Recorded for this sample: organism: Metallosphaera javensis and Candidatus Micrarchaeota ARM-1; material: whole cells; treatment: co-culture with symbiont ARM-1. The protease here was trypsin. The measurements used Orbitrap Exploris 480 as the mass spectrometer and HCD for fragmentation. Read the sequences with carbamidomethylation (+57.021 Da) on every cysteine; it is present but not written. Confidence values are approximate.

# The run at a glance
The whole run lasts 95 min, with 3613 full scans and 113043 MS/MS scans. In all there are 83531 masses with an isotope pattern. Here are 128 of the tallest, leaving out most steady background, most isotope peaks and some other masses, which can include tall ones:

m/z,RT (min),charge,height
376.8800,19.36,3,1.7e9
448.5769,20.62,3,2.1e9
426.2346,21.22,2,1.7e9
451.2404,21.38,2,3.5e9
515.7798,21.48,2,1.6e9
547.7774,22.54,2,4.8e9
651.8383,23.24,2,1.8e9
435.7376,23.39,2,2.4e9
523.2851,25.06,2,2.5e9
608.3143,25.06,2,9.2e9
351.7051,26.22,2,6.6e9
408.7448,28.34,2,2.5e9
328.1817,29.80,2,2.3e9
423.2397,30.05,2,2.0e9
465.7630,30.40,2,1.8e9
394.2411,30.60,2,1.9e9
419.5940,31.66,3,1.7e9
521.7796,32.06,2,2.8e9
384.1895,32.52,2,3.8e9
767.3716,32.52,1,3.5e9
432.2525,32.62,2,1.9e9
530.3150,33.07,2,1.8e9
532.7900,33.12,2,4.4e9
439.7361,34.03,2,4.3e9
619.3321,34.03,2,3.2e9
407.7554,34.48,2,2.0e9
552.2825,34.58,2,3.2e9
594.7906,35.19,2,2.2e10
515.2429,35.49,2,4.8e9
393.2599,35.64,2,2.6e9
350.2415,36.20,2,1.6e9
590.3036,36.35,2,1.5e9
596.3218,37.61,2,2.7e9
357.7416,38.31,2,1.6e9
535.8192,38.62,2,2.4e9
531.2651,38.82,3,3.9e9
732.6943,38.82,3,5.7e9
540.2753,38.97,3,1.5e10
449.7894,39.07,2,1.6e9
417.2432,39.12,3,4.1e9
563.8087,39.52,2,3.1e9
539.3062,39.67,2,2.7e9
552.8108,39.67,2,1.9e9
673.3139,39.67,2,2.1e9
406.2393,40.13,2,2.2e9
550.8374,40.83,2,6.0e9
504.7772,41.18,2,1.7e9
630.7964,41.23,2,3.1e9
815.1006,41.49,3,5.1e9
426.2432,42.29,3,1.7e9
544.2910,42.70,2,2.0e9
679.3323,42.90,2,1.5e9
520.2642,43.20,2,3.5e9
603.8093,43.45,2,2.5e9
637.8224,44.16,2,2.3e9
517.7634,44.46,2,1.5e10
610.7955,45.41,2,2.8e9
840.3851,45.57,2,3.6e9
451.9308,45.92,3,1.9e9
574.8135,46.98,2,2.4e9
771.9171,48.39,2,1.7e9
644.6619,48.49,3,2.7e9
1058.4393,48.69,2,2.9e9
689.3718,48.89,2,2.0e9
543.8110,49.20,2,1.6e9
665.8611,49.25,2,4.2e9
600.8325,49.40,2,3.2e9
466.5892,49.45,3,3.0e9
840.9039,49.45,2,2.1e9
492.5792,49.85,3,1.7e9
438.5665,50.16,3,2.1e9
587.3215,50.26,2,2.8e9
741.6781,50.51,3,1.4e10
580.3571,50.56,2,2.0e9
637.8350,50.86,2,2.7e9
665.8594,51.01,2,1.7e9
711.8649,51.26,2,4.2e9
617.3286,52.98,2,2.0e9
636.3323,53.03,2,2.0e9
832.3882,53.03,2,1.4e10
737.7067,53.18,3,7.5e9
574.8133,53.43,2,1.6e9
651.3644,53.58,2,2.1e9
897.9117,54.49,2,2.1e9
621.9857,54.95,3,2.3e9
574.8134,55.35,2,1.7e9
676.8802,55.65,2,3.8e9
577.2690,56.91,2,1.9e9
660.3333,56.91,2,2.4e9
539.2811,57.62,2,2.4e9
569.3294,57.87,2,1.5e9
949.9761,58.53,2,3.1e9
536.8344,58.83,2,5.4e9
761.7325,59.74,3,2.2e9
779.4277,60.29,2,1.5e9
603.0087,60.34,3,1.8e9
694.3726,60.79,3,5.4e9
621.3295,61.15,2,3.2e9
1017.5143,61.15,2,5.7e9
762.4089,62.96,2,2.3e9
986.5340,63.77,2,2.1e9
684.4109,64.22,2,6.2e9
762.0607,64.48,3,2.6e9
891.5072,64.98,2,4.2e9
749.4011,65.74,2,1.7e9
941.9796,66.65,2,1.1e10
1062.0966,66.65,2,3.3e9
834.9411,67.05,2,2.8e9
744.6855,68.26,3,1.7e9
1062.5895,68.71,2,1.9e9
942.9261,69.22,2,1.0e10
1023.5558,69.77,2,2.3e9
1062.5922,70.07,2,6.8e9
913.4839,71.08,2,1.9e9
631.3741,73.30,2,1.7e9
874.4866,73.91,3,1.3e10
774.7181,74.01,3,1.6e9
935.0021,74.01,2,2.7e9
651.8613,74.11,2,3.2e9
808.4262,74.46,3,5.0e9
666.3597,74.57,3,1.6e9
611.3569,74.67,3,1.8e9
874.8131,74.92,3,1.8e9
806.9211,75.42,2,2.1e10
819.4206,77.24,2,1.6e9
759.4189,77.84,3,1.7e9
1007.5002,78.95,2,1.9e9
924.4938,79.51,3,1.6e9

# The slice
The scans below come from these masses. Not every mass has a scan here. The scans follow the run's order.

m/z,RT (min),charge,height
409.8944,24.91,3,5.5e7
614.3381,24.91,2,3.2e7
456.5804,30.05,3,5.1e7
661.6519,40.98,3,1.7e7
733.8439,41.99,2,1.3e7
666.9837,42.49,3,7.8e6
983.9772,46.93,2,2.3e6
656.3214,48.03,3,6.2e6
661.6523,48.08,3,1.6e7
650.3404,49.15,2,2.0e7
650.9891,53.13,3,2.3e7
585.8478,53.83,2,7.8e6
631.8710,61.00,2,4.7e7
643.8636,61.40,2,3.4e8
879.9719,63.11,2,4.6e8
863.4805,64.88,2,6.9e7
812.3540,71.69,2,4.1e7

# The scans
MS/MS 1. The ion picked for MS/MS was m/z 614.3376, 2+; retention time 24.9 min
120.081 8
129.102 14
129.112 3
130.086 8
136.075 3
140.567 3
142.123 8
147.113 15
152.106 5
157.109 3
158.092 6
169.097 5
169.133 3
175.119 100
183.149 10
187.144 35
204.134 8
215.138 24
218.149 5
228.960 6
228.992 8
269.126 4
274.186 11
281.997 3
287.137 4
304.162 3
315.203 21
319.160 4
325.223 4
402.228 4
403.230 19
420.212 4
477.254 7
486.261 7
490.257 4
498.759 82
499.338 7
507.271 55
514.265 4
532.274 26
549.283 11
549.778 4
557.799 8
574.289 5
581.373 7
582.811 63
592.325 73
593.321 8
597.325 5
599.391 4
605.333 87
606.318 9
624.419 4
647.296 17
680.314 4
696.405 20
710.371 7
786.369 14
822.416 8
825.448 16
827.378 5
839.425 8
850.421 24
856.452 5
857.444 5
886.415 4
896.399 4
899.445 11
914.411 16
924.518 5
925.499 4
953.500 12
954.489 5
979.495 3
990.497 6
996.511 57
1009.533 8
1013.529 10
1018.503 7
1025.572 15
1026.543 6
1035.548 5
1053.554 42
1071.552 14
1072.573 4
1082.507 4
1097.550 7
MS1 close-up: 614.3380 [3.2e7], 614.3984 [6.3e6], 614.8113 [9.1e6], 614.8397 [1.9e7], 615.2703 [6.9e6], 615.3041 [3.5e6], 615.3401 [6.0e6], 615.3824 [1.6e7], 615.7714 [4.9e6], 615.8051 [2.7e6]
Annotated peaks:
175.12	y1
605.33	p-H2O²⁺
498.76	y8-NH3²⁺
996.51	y8-NH3
507.27	y8²⁺
1053.55	b9
187.14	a2
532.27	y4
215.14	b2
696.41	b6
403.23	y3
647.30	y5
825.45	b7
786.37	y6-NH3
549.28	y9-NH3²⁺
899.45	y7-NH3
1013.53	y8
557.80	y9²⁺
581.37	b5
1097.55	y9-NH3
158.09	y1-NH3
924.52	b8
1035.55	b9-H2O
514.27	y4-H2O
287.14	y2-NH3
157.11	y1-H2O
129.11	R immonium
304.16	y2
Best match: LTPIRDEVER, confident, 99%

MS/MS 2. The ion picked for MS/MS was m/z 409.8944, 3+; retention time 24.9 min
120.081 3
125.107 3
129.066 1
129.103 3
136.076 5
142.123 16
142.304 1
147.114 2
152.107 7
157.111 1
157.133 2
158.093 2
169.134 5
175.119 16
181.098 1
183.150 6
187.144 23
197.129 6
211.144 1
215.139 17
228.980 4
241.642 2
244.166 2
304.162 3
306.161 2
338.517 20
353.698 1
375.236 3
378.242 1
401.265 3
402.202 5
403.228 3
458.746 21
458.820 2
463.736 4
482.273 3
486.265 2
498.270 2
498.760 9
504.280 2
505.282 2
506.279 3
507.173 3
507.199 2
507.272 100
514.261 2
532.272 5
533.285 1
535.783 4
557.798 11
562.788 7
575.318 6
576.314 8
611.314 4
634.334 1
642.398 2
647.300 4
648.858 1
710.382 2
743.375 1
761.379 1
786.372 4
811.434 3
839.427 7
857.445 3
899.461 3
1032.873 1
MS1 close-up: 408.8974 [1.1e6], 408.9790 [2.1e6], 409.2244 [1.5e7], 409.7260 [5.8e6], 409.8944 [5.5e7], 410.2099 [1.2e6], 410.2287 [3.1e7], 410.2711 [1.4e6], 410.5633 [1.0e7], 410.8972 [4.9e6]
The same neutral mass as scan 1, in a different charge state and at about the same time. The peaks in common include that scan's b2, y1, y2, y3, y4, y5, y8²⁺ and y9²⁺.
Annotated peaks:
507.27	y8²⁺
187.14	a2
458.75	y7²⁺
338.52	y8³⁺
215.14	b2
175.12	y1
557.80	y9²⁺
498.76	y8-NH3²⁺
197.13	b2-H2O
183.15	internal PI-CO
402.20	y6²⁺
532.27	y4
611.31	internal PIRDE
647.30	y5
786.37	y6-NH3
304.16	y2
899.46	y7-NH3
482.27	internal PIRD
403.23	y3
710.38	internal PIRDEV
498.27	y8-H2O²⁺
514.26	y4-H2O
158.09	y1-NH3
211.14	internal PI
Best match: LTPIRDEVER, confident, 99%

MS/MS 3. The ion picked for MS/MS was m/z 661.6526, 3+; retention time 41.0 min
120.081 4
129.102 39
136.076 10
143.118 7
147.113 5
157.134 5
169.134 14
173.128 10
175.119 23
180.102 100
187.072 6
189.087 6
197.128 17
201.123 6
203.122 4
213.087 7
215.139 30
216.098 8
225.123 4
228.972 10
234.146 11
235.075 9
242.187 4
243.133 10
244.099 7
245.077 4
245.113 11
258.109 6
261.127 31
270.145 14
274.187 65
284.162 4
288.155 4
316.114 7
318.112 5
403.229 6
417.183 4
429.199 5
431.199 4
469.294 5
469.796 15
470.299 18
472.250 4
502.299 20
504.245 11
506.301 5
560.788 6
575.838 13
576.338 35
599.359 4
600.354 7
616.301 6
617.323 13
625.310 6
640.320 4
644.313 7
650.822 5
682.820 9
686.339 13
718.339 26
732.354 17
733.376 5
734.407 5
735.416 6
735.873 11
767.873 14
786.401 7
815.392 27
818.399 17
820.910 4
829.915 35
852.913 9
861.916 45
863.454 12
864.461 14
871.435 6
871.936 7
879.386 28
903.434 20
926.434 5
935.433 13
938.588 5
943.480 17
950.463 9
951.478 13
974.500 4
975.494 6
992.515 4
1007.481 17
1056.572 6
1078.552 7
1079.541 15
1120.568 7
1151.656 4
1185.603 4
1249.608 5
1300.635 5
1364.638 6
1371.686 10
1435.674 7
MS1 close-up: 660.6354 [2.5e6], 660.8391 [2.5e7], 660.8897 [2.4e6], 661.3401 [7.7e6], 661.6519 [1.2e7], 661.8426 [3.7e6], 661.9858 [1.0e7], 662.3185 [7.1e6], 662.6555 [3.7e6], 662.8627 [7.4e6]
Annotated peaks:
274.19	y2
861.92	y15²⁺
829.92	y15-CH4SO²⁺
261.13	b2
879.39	y7
815.39	y7-CH4SO
718.34	y12²⁺
175.12	y1
903.43	y16-CH4SO²⁺
502.30	y4
732.35	y6
1007.48	y8
943.48	y8-CH4SO
197.13	b2-CH4SO
818.40	y14²⁺
270.15	internal STV-H2O
767.87	y13²⁺
935.43	y16²⁺
686.34	y12-CH4SO²⁺
617.32	y5
504.25	y8²⁺
735.87	y13-CH4SO²⁺
852.91	y15-H2O²⁺
682.82	y11²⁺
1435.67	y12
786.40	y14-CH4SO²⁺
1120.57	y9
316.11	internal ADE
560.79	y9²⁺
1056.57	y9-CH4SO
1364.64	y11
403.23	y3
625.31	y10²⁺
616.30	y10-H2O²⁺
1249.61	y10
1300.64	y11-CH4SO
926.43	y16-H2O²⁺
650.82	y11-CH4SO²⁺
429.20	internal ADEL
284.16	b3-CH4SO
472.25	y8-CH4SO²⁺
288.16	internal STV
431.20	b4-H2O
640.32	p-CH4SO³⁺
Best match: IM[+15.9949]STVADELKM[+15.9949]DDVEVR, confident, 99%

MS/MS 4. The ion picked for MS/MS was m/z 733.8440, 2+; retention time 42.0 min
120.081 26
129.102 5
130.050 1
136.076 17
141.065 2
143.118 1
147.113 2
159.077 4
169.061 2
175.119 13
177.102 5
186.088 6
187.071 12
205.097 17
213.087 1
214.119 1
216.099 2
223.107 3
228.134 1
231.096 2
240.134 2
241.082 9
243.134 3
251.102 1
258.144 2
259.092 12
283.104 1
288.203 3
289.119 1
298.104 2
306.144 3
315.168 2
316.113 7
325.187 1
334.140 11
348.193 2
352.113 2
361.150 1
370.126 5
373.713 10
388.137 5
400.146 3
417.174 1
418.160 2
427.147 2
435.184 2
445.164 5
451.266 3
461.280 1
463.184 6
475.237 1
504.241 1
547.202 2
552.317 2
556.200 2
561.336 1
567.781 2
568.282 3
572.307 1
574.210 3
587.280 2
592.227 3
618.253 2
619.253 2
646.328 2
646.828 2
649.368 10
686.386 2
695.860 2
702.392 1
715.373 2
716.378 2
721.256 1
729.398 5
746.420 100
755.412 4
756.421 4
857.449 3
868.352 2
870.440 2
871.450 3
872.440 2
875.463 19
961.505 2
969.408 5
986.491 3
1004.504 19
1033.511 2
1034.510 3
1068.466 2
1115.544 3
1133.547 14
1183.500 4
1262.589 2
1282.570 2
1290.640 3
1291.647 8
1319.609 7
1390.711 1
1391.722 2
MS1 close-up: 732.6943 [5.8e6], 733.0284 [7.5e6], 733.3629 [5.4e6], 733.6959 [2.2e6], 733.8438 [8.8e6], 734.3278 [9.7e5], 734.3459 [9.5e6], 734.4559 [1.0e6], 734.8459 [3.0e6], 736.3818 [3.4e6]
Annotated peaks:
746.42	y6
120.08	F immonium
1004.50	y8
875.46	y7
136.08	Y immonium
205.10	b2
1133.55	y9
175.12	y1
259.09	internal EE
187.07	internal GE
334.14	b3
373.71	y6²⁺
649.37	y5
241.08	internal EE-H2O
316.11	internal GEE
1319.61	y11
463.18	b4
388.14	internal EEE
177.10	a2
729.40	y6-NH3
370.13	internal EEE-H2O
159.08	internal GE-CO
857.45	y7-H2O
574.21	b5-H2O
1115.54	y9-H2O
288.20	y2
306.14	a3
986.49	y8-H2O
451.27	y3
592.23	b5
1262.59	y10
231.10	internal EE-CO
169.06	internal GE-H2O
298.10	internal GEE-H2O
435.18	a4
552.32	y4
572.31	internal PPTYI
Best match: FGEEEEPPTYIR, confident, 99%

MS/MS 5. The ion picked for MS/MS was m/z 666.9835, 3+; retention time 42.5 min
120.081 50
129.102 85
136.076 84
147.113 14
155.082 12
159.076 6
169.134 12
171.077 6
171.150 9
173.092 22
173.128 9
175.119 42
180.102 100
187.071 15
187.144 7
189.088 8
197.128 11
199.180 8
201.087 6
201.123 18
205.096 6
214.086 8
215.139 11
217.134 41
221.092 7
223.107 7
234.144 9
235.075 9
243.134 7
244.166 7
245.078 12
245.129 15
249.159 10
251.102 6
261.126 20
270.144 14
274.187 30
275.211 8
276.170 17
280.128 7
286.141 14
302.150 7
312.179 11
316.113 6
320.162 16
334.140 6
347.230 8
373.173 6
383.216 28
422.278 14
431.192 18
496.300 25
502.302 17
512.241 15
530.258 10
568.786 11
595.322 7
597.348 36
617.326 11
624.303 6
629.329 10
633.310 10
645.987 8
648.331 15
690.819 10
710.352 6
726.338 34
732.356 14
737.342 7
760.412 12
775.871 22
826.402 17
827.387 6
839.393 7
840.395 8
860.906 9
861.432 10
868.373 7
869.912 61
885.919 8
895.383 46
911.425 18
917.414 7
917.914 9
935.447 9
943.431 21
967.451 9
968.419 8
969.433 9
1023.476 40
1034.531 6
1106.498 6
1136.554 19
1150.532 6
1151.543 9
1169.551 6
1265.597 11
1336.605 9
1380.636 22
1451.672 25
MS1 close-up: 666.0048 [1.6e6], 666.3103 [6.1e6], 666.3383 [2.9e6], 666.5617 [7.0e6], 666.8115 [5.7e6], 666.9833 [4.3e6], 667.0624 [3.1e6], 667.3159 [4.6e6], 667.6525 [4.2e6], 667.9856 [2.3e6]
Compared with scan 3, this peptide measures about 15.99 Da heavier. Recurring here: that scan's b2, y1, y2, y4, y5 and y6. Shifted by that mass, divided by the ion's charge: that scan's y7 to 895.38, y8 to 1023.48, y8²⁺ to 512.24, y9 to 1136.55, y9²⁺ to 568.79.
Annotated peaks:
869.91	y15²⁺
895.38	y7
175.12	y1
1023.48	y8
726.34	y12²⁺
274.19	y2
1451.67	y12
775.87	y13²⁺
1380.64	y11
943.43	y16²⁺
261.13	b2
1136.55	y9
431.19	b4-H2O
911.43	y16-CH4SO²⁺
826.40	y14²⁺
502.30	y4
320.16	a3
512.24	y8²⁺
732.36	y6
286.14	internal VAD
617.33	y5
197.13	b2-CH4SO
568.79	y9²⁺
1265.60	y10
633.31	y10²⁺
690.82	y11²⁺
530.26	b5-H2O
860.91	y15-H2O²⁺
624.30	y10-H2O²⁺
316.11	internal ADE
Best match: IM[+15.9949]STVADELKM[+31.9898]DDVEVR, fairly confident, 90%

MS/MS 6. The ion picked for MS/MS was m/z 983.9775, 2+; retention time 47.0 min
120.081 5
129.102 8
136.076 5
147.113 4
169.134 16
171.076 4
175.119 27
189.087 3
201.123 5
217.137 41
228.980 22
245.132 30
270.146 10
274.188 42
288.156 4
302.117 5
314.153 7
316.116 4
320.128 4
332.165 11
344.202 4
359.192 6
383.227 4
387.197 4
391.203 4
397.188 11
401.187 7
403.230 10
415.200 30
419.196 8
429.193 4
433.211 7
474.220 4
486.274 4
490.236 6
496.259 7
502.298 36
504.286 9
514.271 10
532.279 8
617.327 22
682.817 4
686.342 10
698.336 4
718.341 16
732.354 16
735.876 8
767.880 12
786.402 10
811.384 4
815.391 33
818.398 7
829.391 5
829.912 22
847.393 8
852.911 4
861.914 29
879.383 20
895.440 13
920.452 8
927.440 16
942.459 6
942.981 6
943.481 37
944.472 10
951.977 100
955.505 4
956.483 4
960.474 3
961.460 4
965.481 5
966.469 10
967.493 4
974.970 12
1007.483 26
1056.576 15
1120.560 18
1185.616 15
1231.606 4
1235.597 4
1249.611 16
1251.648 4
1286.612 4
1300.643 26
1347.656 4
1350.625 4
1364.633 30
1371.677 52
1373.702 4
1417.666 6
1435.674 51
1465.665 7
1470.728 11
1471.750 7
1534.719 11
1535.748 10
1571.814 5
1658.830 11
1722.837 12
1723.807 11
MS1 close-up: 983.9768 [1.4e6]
Compared with scan 3, this peptide measures about 16.00 Da lighter. Shared peaks include scan 3's y9, y10, y11, y11²⁺, y12, y13²⁺, y14²⁺ and y15²⁺. Shifted by that mass, divided by the ion's charge: scan 3's b2 to 245.13, y16²⁺ to 927.44.
Annotated peaks:
951.98	p-CH4SO²⁺
1371.68	y12-CH4SO
1435.67	y12
274.19	y2
217.14	a2
943.48	y8-CH4SO
502.30	y4
815.39	y7-CH4SO
1364.63	y11
245.13	b2
415.20	b4-H2O
861.91	y15²⁺
175.12	y1
1300.64	y11-CH4SO
1007.48	y8
617.33	y5
829.91	y15-CH4SO²⁺
879.38	y7
1120.56	y9
732.35	y6
718.34	b7
1249.61	y10
927.44	y16²⁺
1056.58	y9-CH4SO
1185.62	y10-CH4SO
895.44	y16-CH4SO²⁺
974.97	p-H2O²⁺
767.88	y13²⁺
1722.84	y15
1658.83	y15-CH4SO
332.17	b3
1534.72	y13
270.15	internal STV-H2O
403.23	y3
786.40	y14-CH4SO²⁺
514.27	b5-H2O
504.29	a5
532.28	b5
735.88	y13-CH4SO²⁺
419.20	internal MSTV
847.39	b8
818.40	y14²⁺
433.21	b4
1465.67	b13
314.15	b3-H2O
1417.67	y12-H2O
942.46	b9-H2O
359.19	internal STVA
829.39	b8-H2O
302.12	internal MST-H2O
201.12	internal TV
288.16	internal STV
852.91	y15-H2O²⁺
1350.63	b12
316.12	internal ADE
320.13	internal MST
1231.61	y10-H2O
682.82	y11²⁺
171.08	internal ST-H2O
1235.60	b11
960.47	b9
189.09	internal ST
Best match: IMSTVADELKM[+15.9949]DDVEVR, confident, 99%

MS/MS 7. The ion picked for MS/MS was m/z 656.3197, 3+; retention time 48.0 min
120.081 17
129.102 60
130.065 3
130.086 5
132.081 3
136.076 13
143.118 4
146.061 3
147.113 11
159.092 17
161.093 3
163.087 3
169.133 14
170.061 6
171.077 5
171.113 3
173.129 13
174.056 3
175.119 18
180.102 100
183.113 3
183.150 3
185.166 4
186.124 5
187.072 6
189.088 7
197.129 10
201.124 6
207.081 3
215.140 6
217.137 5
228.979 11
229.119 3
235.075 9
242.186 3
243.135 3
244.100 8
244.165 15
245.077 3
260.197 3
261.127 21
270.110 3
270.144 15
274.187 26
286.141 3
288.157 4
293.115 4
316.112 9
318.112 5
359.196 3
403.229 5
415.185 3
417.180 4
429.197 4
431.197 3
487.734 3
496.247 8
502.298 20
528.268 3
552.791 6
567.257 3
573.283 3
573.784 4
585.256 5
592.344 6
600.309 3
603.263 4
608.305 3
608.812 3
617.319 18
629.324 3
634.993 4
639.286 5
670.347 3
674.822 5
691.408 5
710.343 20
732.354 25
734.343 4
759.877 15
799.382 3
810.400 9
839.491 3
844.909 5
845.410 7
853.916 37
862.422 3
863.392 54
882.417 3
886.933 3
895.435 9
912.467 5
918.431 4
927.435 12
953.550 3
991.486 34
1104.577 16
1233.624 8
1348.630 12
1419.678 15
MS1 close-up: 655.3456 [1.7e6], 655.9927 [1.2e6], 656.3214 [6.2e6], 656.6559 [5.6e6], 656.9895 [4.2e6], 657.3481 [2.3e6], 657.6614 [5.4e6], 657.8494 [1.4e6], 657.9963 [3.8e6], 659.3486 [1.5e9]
Same neutral mass as scan 6, in a different charge state. A modification may sit on another residue here, which would move the fragments between the two sites. Shared peaks include scan 6's y1, y2, y3, y4, y5, y6 and y16²⁺.
Annotated peaks:
853.92	y15²⁺
991.49	y8
274.19	y2
732.35	y6
261.13	b2
710.34	y12²⁺
502.30	y4
617.32	y5
175.12	y1
270.14	internal STV-H2O
1419.68	y12
759.88	y13²⁺
173.13	internal TV-CO
927.44	y16²⁺
1348.63	y11
197.13	b2-CH4SO
235.08	internal M[+15.9949]S
810.40	y14²⁺
316.11	internal ADE
895.44	y16-CH4SO²⁺
1233.62	y10
496.25	y8²⁺
845.41	y15-NH3²⁺
189.09	internal ST
215.14	internal EL-CO
187.07	internal AD
201.12	internal TV
844.91	y15-H2O²⁺
674.82	y11²⁺
403.23	y3
912.47	b9-CH4SO
171.08	internal ST-H2O
143.12	internal VA-CO
288.16	internal STV
918.43	y16-H2O²⁺
429.20	internal ADEL
734.34	b7
487.73	y8-NH3²⁺
286.14	internal VAD
171.11	internal VA
229.12	internal VE
431.20	b4-H2O
243.14	internal EL
161.09	internal ST-CO
242.19	internal LK
183.11	internal TV-H2O
245.08	internal DE
608.81	y10-H2O²⁺ isotope
608.31	y10-H2O²⁺
359.20	internal STVA
207.08	internal M[+15.9949]S-CO
799.38	b8-CH4SO
415.19	internal VADE
Best match: IM[+15.9949]STVADELKMDDVEVR, confident, 99%

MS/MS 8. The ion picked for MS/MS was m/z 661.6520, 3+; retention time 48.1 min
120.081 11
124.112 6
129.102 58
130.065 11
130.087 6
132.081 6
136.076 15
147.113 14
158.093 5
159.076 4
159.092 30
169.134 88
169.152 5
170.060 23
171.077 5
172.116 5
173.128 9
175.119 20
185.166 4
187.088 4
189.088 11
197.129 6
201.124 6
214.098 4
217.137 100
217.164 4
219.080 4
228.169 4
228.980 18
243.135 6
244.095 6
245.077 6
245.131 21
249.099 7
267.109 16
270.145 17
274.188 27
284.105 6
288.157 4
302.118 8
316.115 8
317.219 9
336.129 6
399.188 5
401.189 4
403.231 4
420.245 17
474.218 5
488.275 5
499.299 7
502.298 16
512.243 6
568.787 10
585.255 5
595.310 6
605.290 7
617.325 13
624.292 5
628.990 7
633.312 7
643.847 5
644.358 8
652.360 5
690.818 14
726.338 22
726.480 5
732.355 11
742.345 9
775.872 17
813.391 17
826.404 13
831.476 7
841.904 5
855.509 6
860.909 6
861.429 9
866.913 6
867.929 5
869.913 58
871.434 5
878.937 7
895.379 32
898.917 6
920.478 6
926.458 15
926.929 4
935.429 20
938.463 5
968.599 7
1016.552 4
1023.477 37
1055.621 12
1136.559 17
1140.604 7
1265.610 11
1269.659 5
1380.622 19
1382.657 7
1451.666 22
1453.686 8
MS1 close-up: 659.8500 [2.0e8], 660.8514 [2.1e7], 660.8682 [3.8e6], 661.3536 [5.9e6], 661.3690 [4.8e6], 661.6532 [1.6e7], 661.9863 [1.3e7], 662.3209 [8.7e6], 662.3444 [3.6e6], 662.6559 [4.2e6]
Compared with scan 5, this peptide measures about 15.99 Da lighter. The peaks in common include scan 5's y10²⁺, y11, y11²⁺, y12, y12²⁺, y13²⁺, y14²⁺ and y15²⁺. Moved by the same mass, divided by the ion's charge: scan 5's b2 to 245.13, y16²⁺ to 935.43.
Annotated peaks:
217.14	a2
869.91	y15²⁺
1023.48	y8
895.38	y7
274.19	y2
726.34	y12²⁺
1451.67	y12
245.13	b2
175.12	y1
935.43	y16²⁺
1380.62	y11
1136.56	y9
270.15	internal STV-H2O
775.87	y13²⁺
502.30	y4
690.82	y11²⁺
826.40	y14²⁺
617.33	y5
732.36	y6
189.09	internal ST
1265.61	y10
568.79	y9²⁺
173.13	internal TV-CO
316.12	internal ADE
633.31	y10²⁺
201.12	internal TV
512.24	y8²⁺
860.91	y15-H2O²⁺
245.08	internal DE
243.14	y4-NH3²⁺
171.08	internal ST-H2O
158.09	y1-NH3
624.29	y10-H2O²⁺
219.08	internal MS
288.16	internal STV
403.23	y3
926.93	y16-NH3²⁺
Best match: IMSTVADELKM[+31.9898]DDVEVR, fairly confident, 90%

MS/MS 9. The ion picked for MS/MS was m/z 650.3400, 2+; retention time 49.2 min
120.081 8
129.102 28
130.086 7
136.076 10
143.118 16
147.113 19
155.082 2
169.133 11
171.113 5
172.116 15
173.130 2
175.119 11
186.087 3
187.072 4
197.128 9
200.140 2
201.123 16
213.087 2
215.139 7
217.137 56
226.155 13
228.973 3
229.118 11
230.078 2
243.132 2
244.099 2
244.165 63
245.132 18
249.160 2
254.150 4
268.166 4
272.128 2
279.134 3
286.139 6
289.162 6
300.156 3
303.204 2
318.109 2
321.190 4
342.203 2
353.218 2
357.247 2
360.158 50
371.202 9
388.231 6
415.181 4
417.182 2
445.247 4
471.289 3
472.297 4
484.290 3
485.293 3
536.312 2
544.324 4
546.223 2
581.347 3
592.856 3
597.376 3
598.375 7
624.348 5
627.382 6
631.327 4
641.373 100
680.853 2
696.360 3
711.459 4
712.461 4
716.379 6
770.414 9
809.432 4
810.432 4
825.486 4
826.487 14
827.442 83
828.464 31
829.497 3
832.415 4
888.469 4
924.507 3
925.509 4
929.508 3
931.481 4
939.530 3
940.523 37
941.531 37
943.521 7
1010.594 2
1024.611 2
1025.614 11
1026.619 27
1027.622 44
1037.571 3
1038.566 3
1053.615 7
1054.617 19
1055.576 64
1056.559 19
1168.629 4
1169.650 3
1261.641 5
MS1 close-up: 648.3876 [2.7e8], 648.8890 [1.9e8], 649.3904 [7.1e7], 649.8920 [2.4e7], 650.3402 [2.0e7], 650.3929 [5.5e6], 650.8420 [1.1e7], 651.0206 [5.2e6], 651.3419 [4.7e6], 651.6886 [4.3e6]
Annotated peaks:
641.37	y7
827.44	y9
217.14	a2
360.16	b3
941.53	y10 isotope
940.52	y10
245.13	b2
175.12	y1
770.41	y8
371.20	y4-NH3
388.23	y4
289.16	y3
286.14	internal DIG
624.35	y7-NH3
415.18	internal DIGE
810.43	y9-H2O isotope
254.15	internal PGV
809.43	y9-H2O
1168.63	y12
321.19	y7²⁺
544.32	y6
300.16	internal IGE
353.22	internal PGVV
342.20	internal LDI
Best match: MLDIGEPGVVGGR, confident, 99%

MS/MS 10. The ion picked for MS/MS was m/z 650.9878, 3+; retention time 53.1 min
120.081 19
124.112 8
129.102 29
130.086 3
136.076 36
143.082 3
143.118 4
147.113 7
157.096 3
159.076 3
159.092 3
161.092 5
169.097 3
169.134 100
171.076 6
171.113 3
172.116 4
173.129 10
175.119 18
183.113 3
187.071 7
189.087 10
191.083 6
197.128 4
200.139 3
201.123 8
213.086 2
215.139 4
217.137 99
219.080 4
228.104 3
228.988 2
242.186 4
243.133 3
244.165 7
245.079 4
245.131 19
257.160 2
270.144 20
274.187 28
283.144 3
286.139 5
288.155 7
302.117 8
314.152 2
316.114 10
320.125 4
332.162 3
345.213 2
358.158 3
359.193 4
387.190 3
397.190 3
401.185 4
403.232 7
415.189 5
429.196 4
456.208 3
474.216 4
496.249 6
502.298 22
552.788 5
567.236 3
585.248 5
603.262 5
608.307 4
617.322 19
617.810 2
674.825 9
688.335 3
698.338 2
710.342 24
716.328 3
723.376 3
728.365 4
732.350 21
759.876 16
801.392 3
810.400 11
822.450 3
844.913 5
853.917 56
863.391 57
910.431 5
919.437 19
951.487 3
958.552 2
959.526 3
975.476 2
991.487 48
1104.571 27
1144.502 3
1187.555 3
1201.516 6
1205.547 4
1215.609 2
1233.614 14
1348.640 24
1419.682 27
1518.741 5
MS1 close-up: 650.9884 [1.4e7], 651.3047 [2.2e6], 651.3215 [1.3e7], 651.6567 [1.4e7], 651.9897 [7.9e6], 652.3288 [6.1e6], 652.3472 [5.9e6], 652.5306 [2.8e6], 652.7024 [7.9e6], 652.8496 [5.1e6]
Compared with scan 7, this peptide measures about 16.00 Da lighter. Recurring here: scan 7's y10, y11, y11²⁺, y12, y12²⁺, y13²⁺, y14²⁺ and y15²⁺. Moved by the same mass, divided by the ion's charge: scan 7's b2 to 245.13, y16²⁺ to 919.44.
Annotated peaks:
217.14	a2
863.39	y7
853.92	y15²⁺
991.49	y8
274.19	y2
1419.68	y12
1104.57	y9
1348.64	y11
710.34	y12²⁺
502.30	y4
732.35	y6
270.14	internal STV-H2O
245.13	b2
617.32	y5
919.44	y16²⁺
175.12	y1
759.88	y13²⁺
1233.61	y10
810.40	y14²⁺
189.09	internal ST
316.11	internal ADE
173.13	internal TV-CO
674.83	y11²⁺
302.12	internal MST-H2O
201.12	internal TV
288.16	internal STV
403.23	y3
187.07	internal AD
191.08	internal MS-CO
496.25	y8²⁺
171.08	internal ST-H2O
161.09	internal ST-CO
844.91	y15-H2O²⁺
286.14	internal VAD
910.43	y16-H2O²⁺
552.79	y9²⁺
1518.74	y13
245.08	internal DE
429.20	internal ADEL
359.19	internal STVA
219.08	internal MS
320.13	internal MST
608.31	y10-H2O²⁺
215.14	internal EL-CO
143.12	internal VA-CO
242.19	internal LK
801.39	y14-H2O²⁺
332.16	b3
387.19	internal TVAD
358.16	internal DEL
183.11	internal TV-H2O
159.08	internal AD-CO
171.11	internal VA
243.13	internal EL
716.33	b13-H2O²⁺
257.16	y2-NH3
1215.61	y10-H2O
314.15	b3-H2O
Best match: IMSTVADELKMDDVEVR, confident, 99%

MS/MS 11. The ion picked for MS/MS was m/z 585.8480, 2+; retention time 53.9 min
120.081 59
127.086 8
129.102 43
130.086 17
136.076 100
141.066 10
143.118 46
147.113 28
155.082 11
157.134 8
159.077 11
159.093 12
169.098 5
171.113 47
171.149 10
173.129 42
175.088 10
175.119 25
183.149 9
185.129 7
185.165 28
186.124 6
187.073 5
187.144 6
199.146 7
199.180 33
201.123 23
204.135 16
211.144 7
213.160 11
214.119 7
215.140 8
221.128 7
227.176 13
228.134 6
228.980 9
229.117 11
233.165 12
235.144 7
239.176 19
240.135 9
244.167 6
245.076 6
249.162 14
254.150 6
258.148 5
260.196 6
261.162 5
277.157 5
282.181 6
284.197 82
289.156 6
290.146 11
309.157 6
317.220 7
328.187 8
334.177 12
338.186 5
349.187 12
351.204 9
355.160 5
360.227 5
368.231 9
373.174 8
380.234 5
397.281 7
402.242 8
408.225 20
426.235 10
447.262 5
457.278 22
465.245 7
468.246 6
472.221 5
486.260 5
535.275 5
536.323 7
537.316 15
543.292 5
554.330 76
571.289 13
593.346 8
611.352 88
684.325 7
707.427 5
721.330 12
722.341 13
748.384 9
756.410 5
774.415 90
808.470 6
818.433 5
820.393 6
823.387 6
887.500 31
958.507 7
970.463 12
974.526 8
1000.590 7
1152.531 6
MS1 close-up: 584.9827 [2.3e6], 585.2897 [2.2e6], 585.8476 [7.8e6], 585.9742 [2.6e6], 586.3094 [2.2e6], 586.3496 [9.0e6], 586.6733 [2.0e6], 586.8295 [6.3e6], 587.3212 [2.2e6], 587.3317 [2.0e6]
Annotated peaks:
136.08	Y immonium
774.42	y8
611.35	y7
284.20	b3
554.33	y6
171.11	b2
143.12	a2
129.10	y1-H2O
199.18	internal IL-CO
887.50	y9
147.11	y1
457.28	y5
408.23	internal PPGVG
130.09	y1-NH3
204.14	y2
249.16	internal LY-CO
227.18	internal IL
334.18	internal LYG
155.08	internal GP
351.20	internal PPGV
127.09	internal GP-CO
214.12	internal GVG
1000.59	y10
397.28	b4
309.16	internal GPPG
254.15	internal PGV
186.12	y2-H2O
277.16	internal LY
360.23	y4
447.26	internal LLYG
Best match: GILLYGPPGVGK, leaning, 65% or GLLLYGPPGVGK, doubtful, 35%
Mass alone cannot separate the I and L versions.

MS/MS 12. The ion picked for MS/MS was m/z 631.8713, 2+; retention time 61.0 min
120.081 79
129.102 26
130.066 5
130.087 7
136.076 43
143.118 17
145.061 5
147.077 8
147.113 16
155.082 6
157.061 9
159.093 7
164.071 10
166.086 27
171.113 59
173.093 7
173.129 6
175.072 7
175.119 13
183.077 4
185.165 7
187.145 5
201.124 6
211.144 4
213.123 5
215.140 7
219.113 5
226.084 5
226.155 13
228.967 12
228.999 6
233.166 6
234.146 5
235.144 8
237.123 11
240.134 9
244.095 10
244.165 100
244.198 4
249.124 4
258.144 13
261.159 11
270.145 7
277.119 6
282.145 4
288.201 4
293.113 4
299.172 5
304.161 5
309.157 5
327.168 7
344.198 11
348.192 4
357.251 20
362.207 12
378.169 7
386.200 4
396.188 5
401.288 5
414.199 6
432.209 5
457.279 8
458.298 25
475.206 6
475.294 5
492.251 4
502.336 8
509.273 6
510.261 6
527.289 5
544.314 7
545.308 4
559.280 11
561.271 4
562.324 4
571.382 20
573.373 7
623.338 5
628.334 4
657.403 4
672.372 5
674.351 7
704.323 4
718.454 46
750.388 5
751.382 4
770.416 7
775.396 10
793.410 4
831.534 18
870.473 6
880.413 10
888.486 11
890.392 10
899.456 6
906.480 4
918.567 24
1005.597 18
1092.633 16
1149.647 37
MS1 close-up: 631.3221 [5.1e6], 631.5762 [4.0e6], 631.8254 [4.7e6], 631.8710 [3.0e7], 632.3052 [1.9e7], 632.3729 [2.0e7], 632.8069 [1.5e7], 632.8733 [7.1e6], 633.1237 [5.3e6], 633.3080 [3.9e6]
Annotated peaks:
244.17	y2
120.08	F immonium
171.11	b2
718.45	y6
1149.65	y11
129.10	y1-H2O
458.30	y4
918.57	y8
357.25	y3
571.38	y5
1005.60	y9
831.53	y7
143.12	a2
1092.63	y10
147.11	y1
226.16	y2-H2O
258.14	b3
362.21	internal FIT
261.16	internal LF
888.49	b9-H2O
344.20	internal FIT-H2O
157.06	internal SS-H2O
240.13	b3-H2O
147.08	internal SS-CO
327.17	b4-H2O
130.09	y1-NH3
215.14	internal IT
674.35	b7-H2O
175.07	internal SS
233.17	internal LF-CO
414.20	b5-H2O
201.12	internal SL
173.13	internal SL-CO
145.06	internal GS
187.15	internal IT-CO
475.29	internal LFIT
432.21	b5
211.14	internal LP
348.19	internal SLF
Best match: LGSSSLFITLPK, confident, 99%

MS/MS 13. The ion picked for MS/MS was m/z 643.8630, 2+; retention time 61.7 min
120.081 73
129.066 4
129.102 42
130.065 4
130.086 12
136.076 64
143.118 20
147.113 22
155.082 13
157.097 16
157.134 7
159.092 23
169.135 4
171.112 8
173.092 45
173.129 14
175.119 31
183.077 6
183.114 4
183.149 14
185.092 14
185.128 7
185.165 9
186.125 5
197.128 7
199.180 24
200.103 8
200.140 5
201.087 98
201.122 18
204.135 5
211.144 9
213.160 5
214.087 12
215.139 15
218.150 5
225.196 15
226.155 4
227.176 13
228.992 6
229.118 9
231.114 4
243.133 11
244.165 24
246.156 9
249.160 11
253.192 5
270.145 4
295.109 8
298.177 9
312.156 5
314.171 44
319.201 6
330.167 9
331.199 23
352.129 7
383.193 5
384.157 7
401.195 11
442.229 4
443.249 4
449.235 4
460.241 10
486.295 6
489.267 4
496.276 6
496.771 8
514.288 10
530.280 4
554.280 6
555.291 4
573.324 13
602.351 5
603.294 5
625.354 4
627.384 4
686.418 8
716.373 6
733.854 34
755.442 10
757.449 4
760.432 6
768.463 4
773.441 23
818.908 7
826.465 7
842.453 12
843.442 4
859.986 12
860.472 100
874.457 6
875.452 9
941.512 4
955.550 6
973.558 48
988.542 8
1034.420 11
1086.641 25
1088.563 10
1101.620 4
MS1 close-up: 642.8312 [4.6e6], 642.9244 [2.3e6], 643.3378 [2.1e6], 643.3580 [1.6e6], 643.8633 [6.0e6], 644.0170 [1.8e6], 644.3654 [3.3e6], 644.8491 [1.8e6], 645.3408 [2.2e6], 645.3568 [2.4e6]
Annotated peaks:
860.47	y8
201.09	b2
973.56	y9
173.09	a2
314.17	b3
129.10	y1-H2O
1086.64	y10
244.17	y2
773.44	y7
331.20	y3
147.11	y1
573.32	y5
130.09	y1-NH3
514.29	b5
460.24	y4
330.17	internal LES
955.55	y9-H2O
183.08	b2-H2O
496.28	b5-H2O
486.30	a5
312.16	internal LES-H2O
226.16	y2-H2O
443.25	internal ELLS
442.23	y4-H2O
843.44	y8-NH3
Best match: AELLSSLLESPK, confident, 99%

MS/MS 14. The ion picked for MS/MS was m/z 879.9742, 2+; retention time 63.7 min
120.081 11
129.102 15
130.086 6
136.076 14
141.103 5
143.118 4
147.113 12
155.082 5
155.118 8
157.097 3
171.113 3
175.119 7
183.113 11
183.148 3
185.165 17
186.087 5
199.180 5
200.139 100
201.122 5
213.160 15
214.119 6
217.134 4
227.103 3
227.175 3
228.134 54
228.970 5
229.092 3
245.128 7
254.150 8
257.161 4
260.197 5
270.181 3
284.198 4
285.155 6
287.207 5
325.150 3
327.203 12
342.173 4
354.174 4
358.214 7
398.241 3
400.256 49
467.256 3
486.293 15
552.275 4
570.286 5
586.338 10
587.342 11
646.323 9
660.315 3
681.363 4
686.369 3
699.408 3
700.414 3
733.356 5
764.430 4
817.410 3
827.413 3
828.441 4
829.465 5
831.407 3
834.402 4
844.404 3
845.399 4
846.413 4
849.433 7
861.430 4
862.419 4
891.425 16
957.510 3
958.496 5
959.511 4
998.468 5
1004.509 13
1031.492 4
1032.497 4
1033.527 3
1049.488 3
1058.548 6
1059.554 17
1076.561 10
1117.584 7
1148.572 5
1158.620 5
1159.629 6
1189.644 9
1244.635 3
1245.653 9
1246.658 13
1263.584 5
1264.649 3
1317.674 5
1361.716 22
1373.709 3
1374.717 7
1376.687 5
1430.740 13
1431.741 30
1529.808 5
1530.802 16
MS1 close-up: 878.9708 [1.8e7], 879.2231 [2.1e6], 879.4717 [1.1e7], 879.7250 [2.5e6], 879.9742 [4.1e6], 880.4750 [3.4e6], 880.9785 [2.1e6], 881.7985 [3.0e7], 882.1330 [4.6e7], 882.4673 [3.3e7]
Annotated peaks:
200.14	a2
228.13	b2
400.26	y4
1059.55	y9 isotope
129.10	y1-H2O
327.20	b3
147.11	y1
587.34	y5 isotope
586.34	y5
254.15	internal PGV
1058.55	y9
130.09	y1-NH3
214.12	internal VGG
285.16	internal VGGA
186.09	internal GGA
681.36	b8-NH3
957.51	y8
700.41	y6 isotope
1244.64	y11
270.18	internal IVG
699.41	y6
Best match: NIVGGASVTEELWPGVK with an M+3 precursor, fairly confident, 90%

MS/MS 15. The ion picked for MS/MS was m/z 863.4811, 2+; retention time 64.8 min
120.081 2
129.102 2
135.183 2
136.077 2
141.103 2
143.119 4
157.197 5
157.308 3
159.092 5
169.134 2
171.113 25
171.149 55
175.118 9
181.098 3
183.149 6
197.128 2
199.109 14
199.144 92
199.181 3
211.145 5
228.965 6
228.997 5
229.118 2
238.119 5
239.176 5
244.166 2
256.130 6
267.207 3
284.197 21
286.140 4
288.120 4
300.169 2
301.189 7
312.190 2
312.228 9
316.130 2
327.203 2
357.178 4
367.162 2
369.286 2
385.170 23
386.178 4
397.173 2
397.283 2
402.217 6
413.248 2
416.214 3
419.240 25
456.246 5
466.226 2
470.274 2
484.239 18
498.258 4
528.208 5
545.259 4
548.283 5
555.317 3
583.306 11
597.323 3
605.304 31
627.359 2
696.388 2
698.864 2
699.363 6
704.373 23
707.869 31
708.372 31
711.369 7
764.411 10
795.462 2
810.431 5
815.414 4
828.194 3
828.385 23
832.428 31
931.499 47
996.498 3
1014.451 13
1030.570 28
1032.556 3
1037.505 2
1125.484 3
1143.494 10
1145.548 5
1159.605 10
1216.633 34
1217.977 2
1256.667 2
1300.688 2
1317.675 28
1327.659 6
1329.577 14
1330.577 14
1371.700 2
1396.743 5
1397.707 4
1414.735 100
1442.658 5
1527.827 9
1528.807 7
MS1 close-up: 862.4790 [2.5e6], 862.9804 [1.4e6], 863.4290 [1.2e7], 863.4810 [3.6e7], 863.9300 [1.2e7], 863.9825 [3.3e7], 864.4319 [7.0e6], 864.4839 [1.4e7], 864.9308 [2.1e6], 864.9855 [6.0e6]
Annotated peaks:
1414.74	y13
199.14	b2
171.15	a2
931.50	y8
1216.63	y11
605.30	y5
832.43	y7
708.37	y13²⁺ isotope
707.87	y13²⁺
1317.68	y12
1030.57	y9
171.11	internal PT-CO
419.24	y3
385.17	internal PTGE
704.37	y6
484.24	internal PTGEV
199.11	internal PT
583.31	internal PTGEVV
1159.61	y10
764.41	y14²⁺
1527.83	y14
175.12	y1
312.23	b3
256.13	internal PTG
183.15	internal LP-CO
699.36	y13-NH3²⁺
402.22	y3-NH3
238.12	internal PTG-H2O
211.15	internal LP
456.25	internal EVVQ
548.28	y4
286.14	internal GEV
1397.71	y13-NH3
288.12	internal TGE
181.10	internal PT-H2O
698.86	y13-H2O²⁺
795.46	b8
696.39	b7
120.08	F immonium
229.12	internal EV
312.19	internal LPT
327.20	internal VVQ
Best match: VVLPTGEVVQVGEPFR, confident, 99%

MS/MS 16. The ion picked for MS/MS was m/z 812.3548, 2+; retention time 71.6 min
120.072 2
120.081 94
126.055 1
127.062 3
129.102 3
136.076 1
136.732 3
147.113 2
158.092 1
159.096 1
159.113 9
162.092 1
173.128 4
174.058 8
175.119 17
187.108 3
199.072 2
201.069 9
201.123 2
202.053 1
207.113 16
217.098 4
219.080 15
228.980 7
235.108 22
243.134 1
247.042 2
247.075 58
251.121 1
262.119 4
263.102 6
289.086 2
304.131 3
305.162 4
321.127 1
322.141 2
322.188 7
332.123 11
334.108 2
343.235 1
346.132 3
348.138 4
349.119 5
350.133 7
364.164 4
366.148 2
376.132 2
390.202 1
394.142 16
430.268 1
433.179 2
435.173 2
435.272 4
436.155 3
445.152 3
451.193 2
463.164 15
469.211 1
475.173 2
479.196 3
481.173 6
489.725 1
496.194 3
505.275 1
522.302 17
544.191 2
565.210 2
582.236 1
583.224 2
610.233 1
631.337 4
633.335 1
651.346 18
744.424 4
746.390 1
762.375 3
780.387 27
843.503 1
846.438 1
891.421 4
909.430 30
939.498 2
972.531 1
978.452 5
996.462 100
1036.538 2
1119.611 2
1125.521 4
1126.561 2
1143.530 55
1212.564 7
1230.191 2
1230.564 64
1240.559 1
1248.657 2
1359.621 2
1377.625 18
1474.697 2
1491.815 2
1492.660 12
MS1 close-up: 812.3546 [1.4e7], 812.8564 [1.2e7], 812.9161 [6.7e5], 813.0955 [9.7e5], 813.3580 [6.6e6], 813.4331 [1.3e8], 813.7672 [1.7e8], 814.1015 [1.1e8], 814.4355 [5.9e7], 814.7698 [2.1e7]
Annotated peaks:
996.46	y8
120.08	F immonium
1230.56	y10
247.08	b2
1143.53	y9
909.43	y7
780.39	y6
235.11	internal FS
651.35	y5
1377.63	y11
522.30	y4
175.12	y1
207.11	internal FS-CO
394.14	b3
219.08	a2
463.16	b4-H2O
1492.66	y12
332.12	internal DFS-H2O
350.13	internal DFS
322.19	y2
263.10	internal DF
481.17	b4
978.45	y8-H2O
173.13	internal SL-CO
435.27	y3
1125.52	y9-H2O
305.16	y2-NH3
891.42	y7-H2O
217.10	internal FS-H2O
762.38	y6-H2O
304.13	internal SFS-H2O
322.14	internal SFS
201.12	internal SL
366.15	a3
1359.62	y11-H2O
376.13	b3-H2O
158.09	y1-NH3
610.23	b5-H2O
505.28	y4-NH3
633.34	y5-H2O
469.21	internal FSFS
489.73	y8-H2O²⁺
Best match: MDFSFSEEESLFR, confident, 99%

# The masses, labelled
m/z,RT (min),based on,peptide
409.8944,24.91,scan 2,LTPIRDEVER
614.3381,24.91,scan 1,LTPIRDEVER
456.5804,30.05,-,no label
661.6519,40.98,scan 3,IM[+15.9949]STVADELKM[+15.9949]DDVEVR
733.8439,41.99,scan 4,FGEEEEPPTYIR
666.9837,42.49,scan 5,IM[+15.9949]STVADELKM[+31.9898]DDVEVR
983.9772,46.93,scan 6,IMSTVADELKM[+15.9949]DDVEVR
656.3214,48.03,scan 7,IM[+15.9949]STVADELKMDDVEVR
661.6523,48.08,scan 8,IMSTVADELKM[+31.9898]DDVEVR
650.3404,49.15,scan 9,MLDIGEPGVVGGR
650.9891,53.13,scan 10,IMSTVADELKMDDVEVR
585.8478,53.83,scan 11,GILLYGPPGVGK (I or L uncertain)
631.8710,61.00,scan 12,LGSSSLFITLPK
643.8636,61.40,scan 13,AELLSSLLESPK
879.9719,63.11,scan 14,NIVGGASVTEELWPGVK with an M+3 precursor
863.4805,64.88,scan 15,VVLPTGEVVQVGEPFR
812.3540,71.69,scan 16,MDFSFSEEESLFR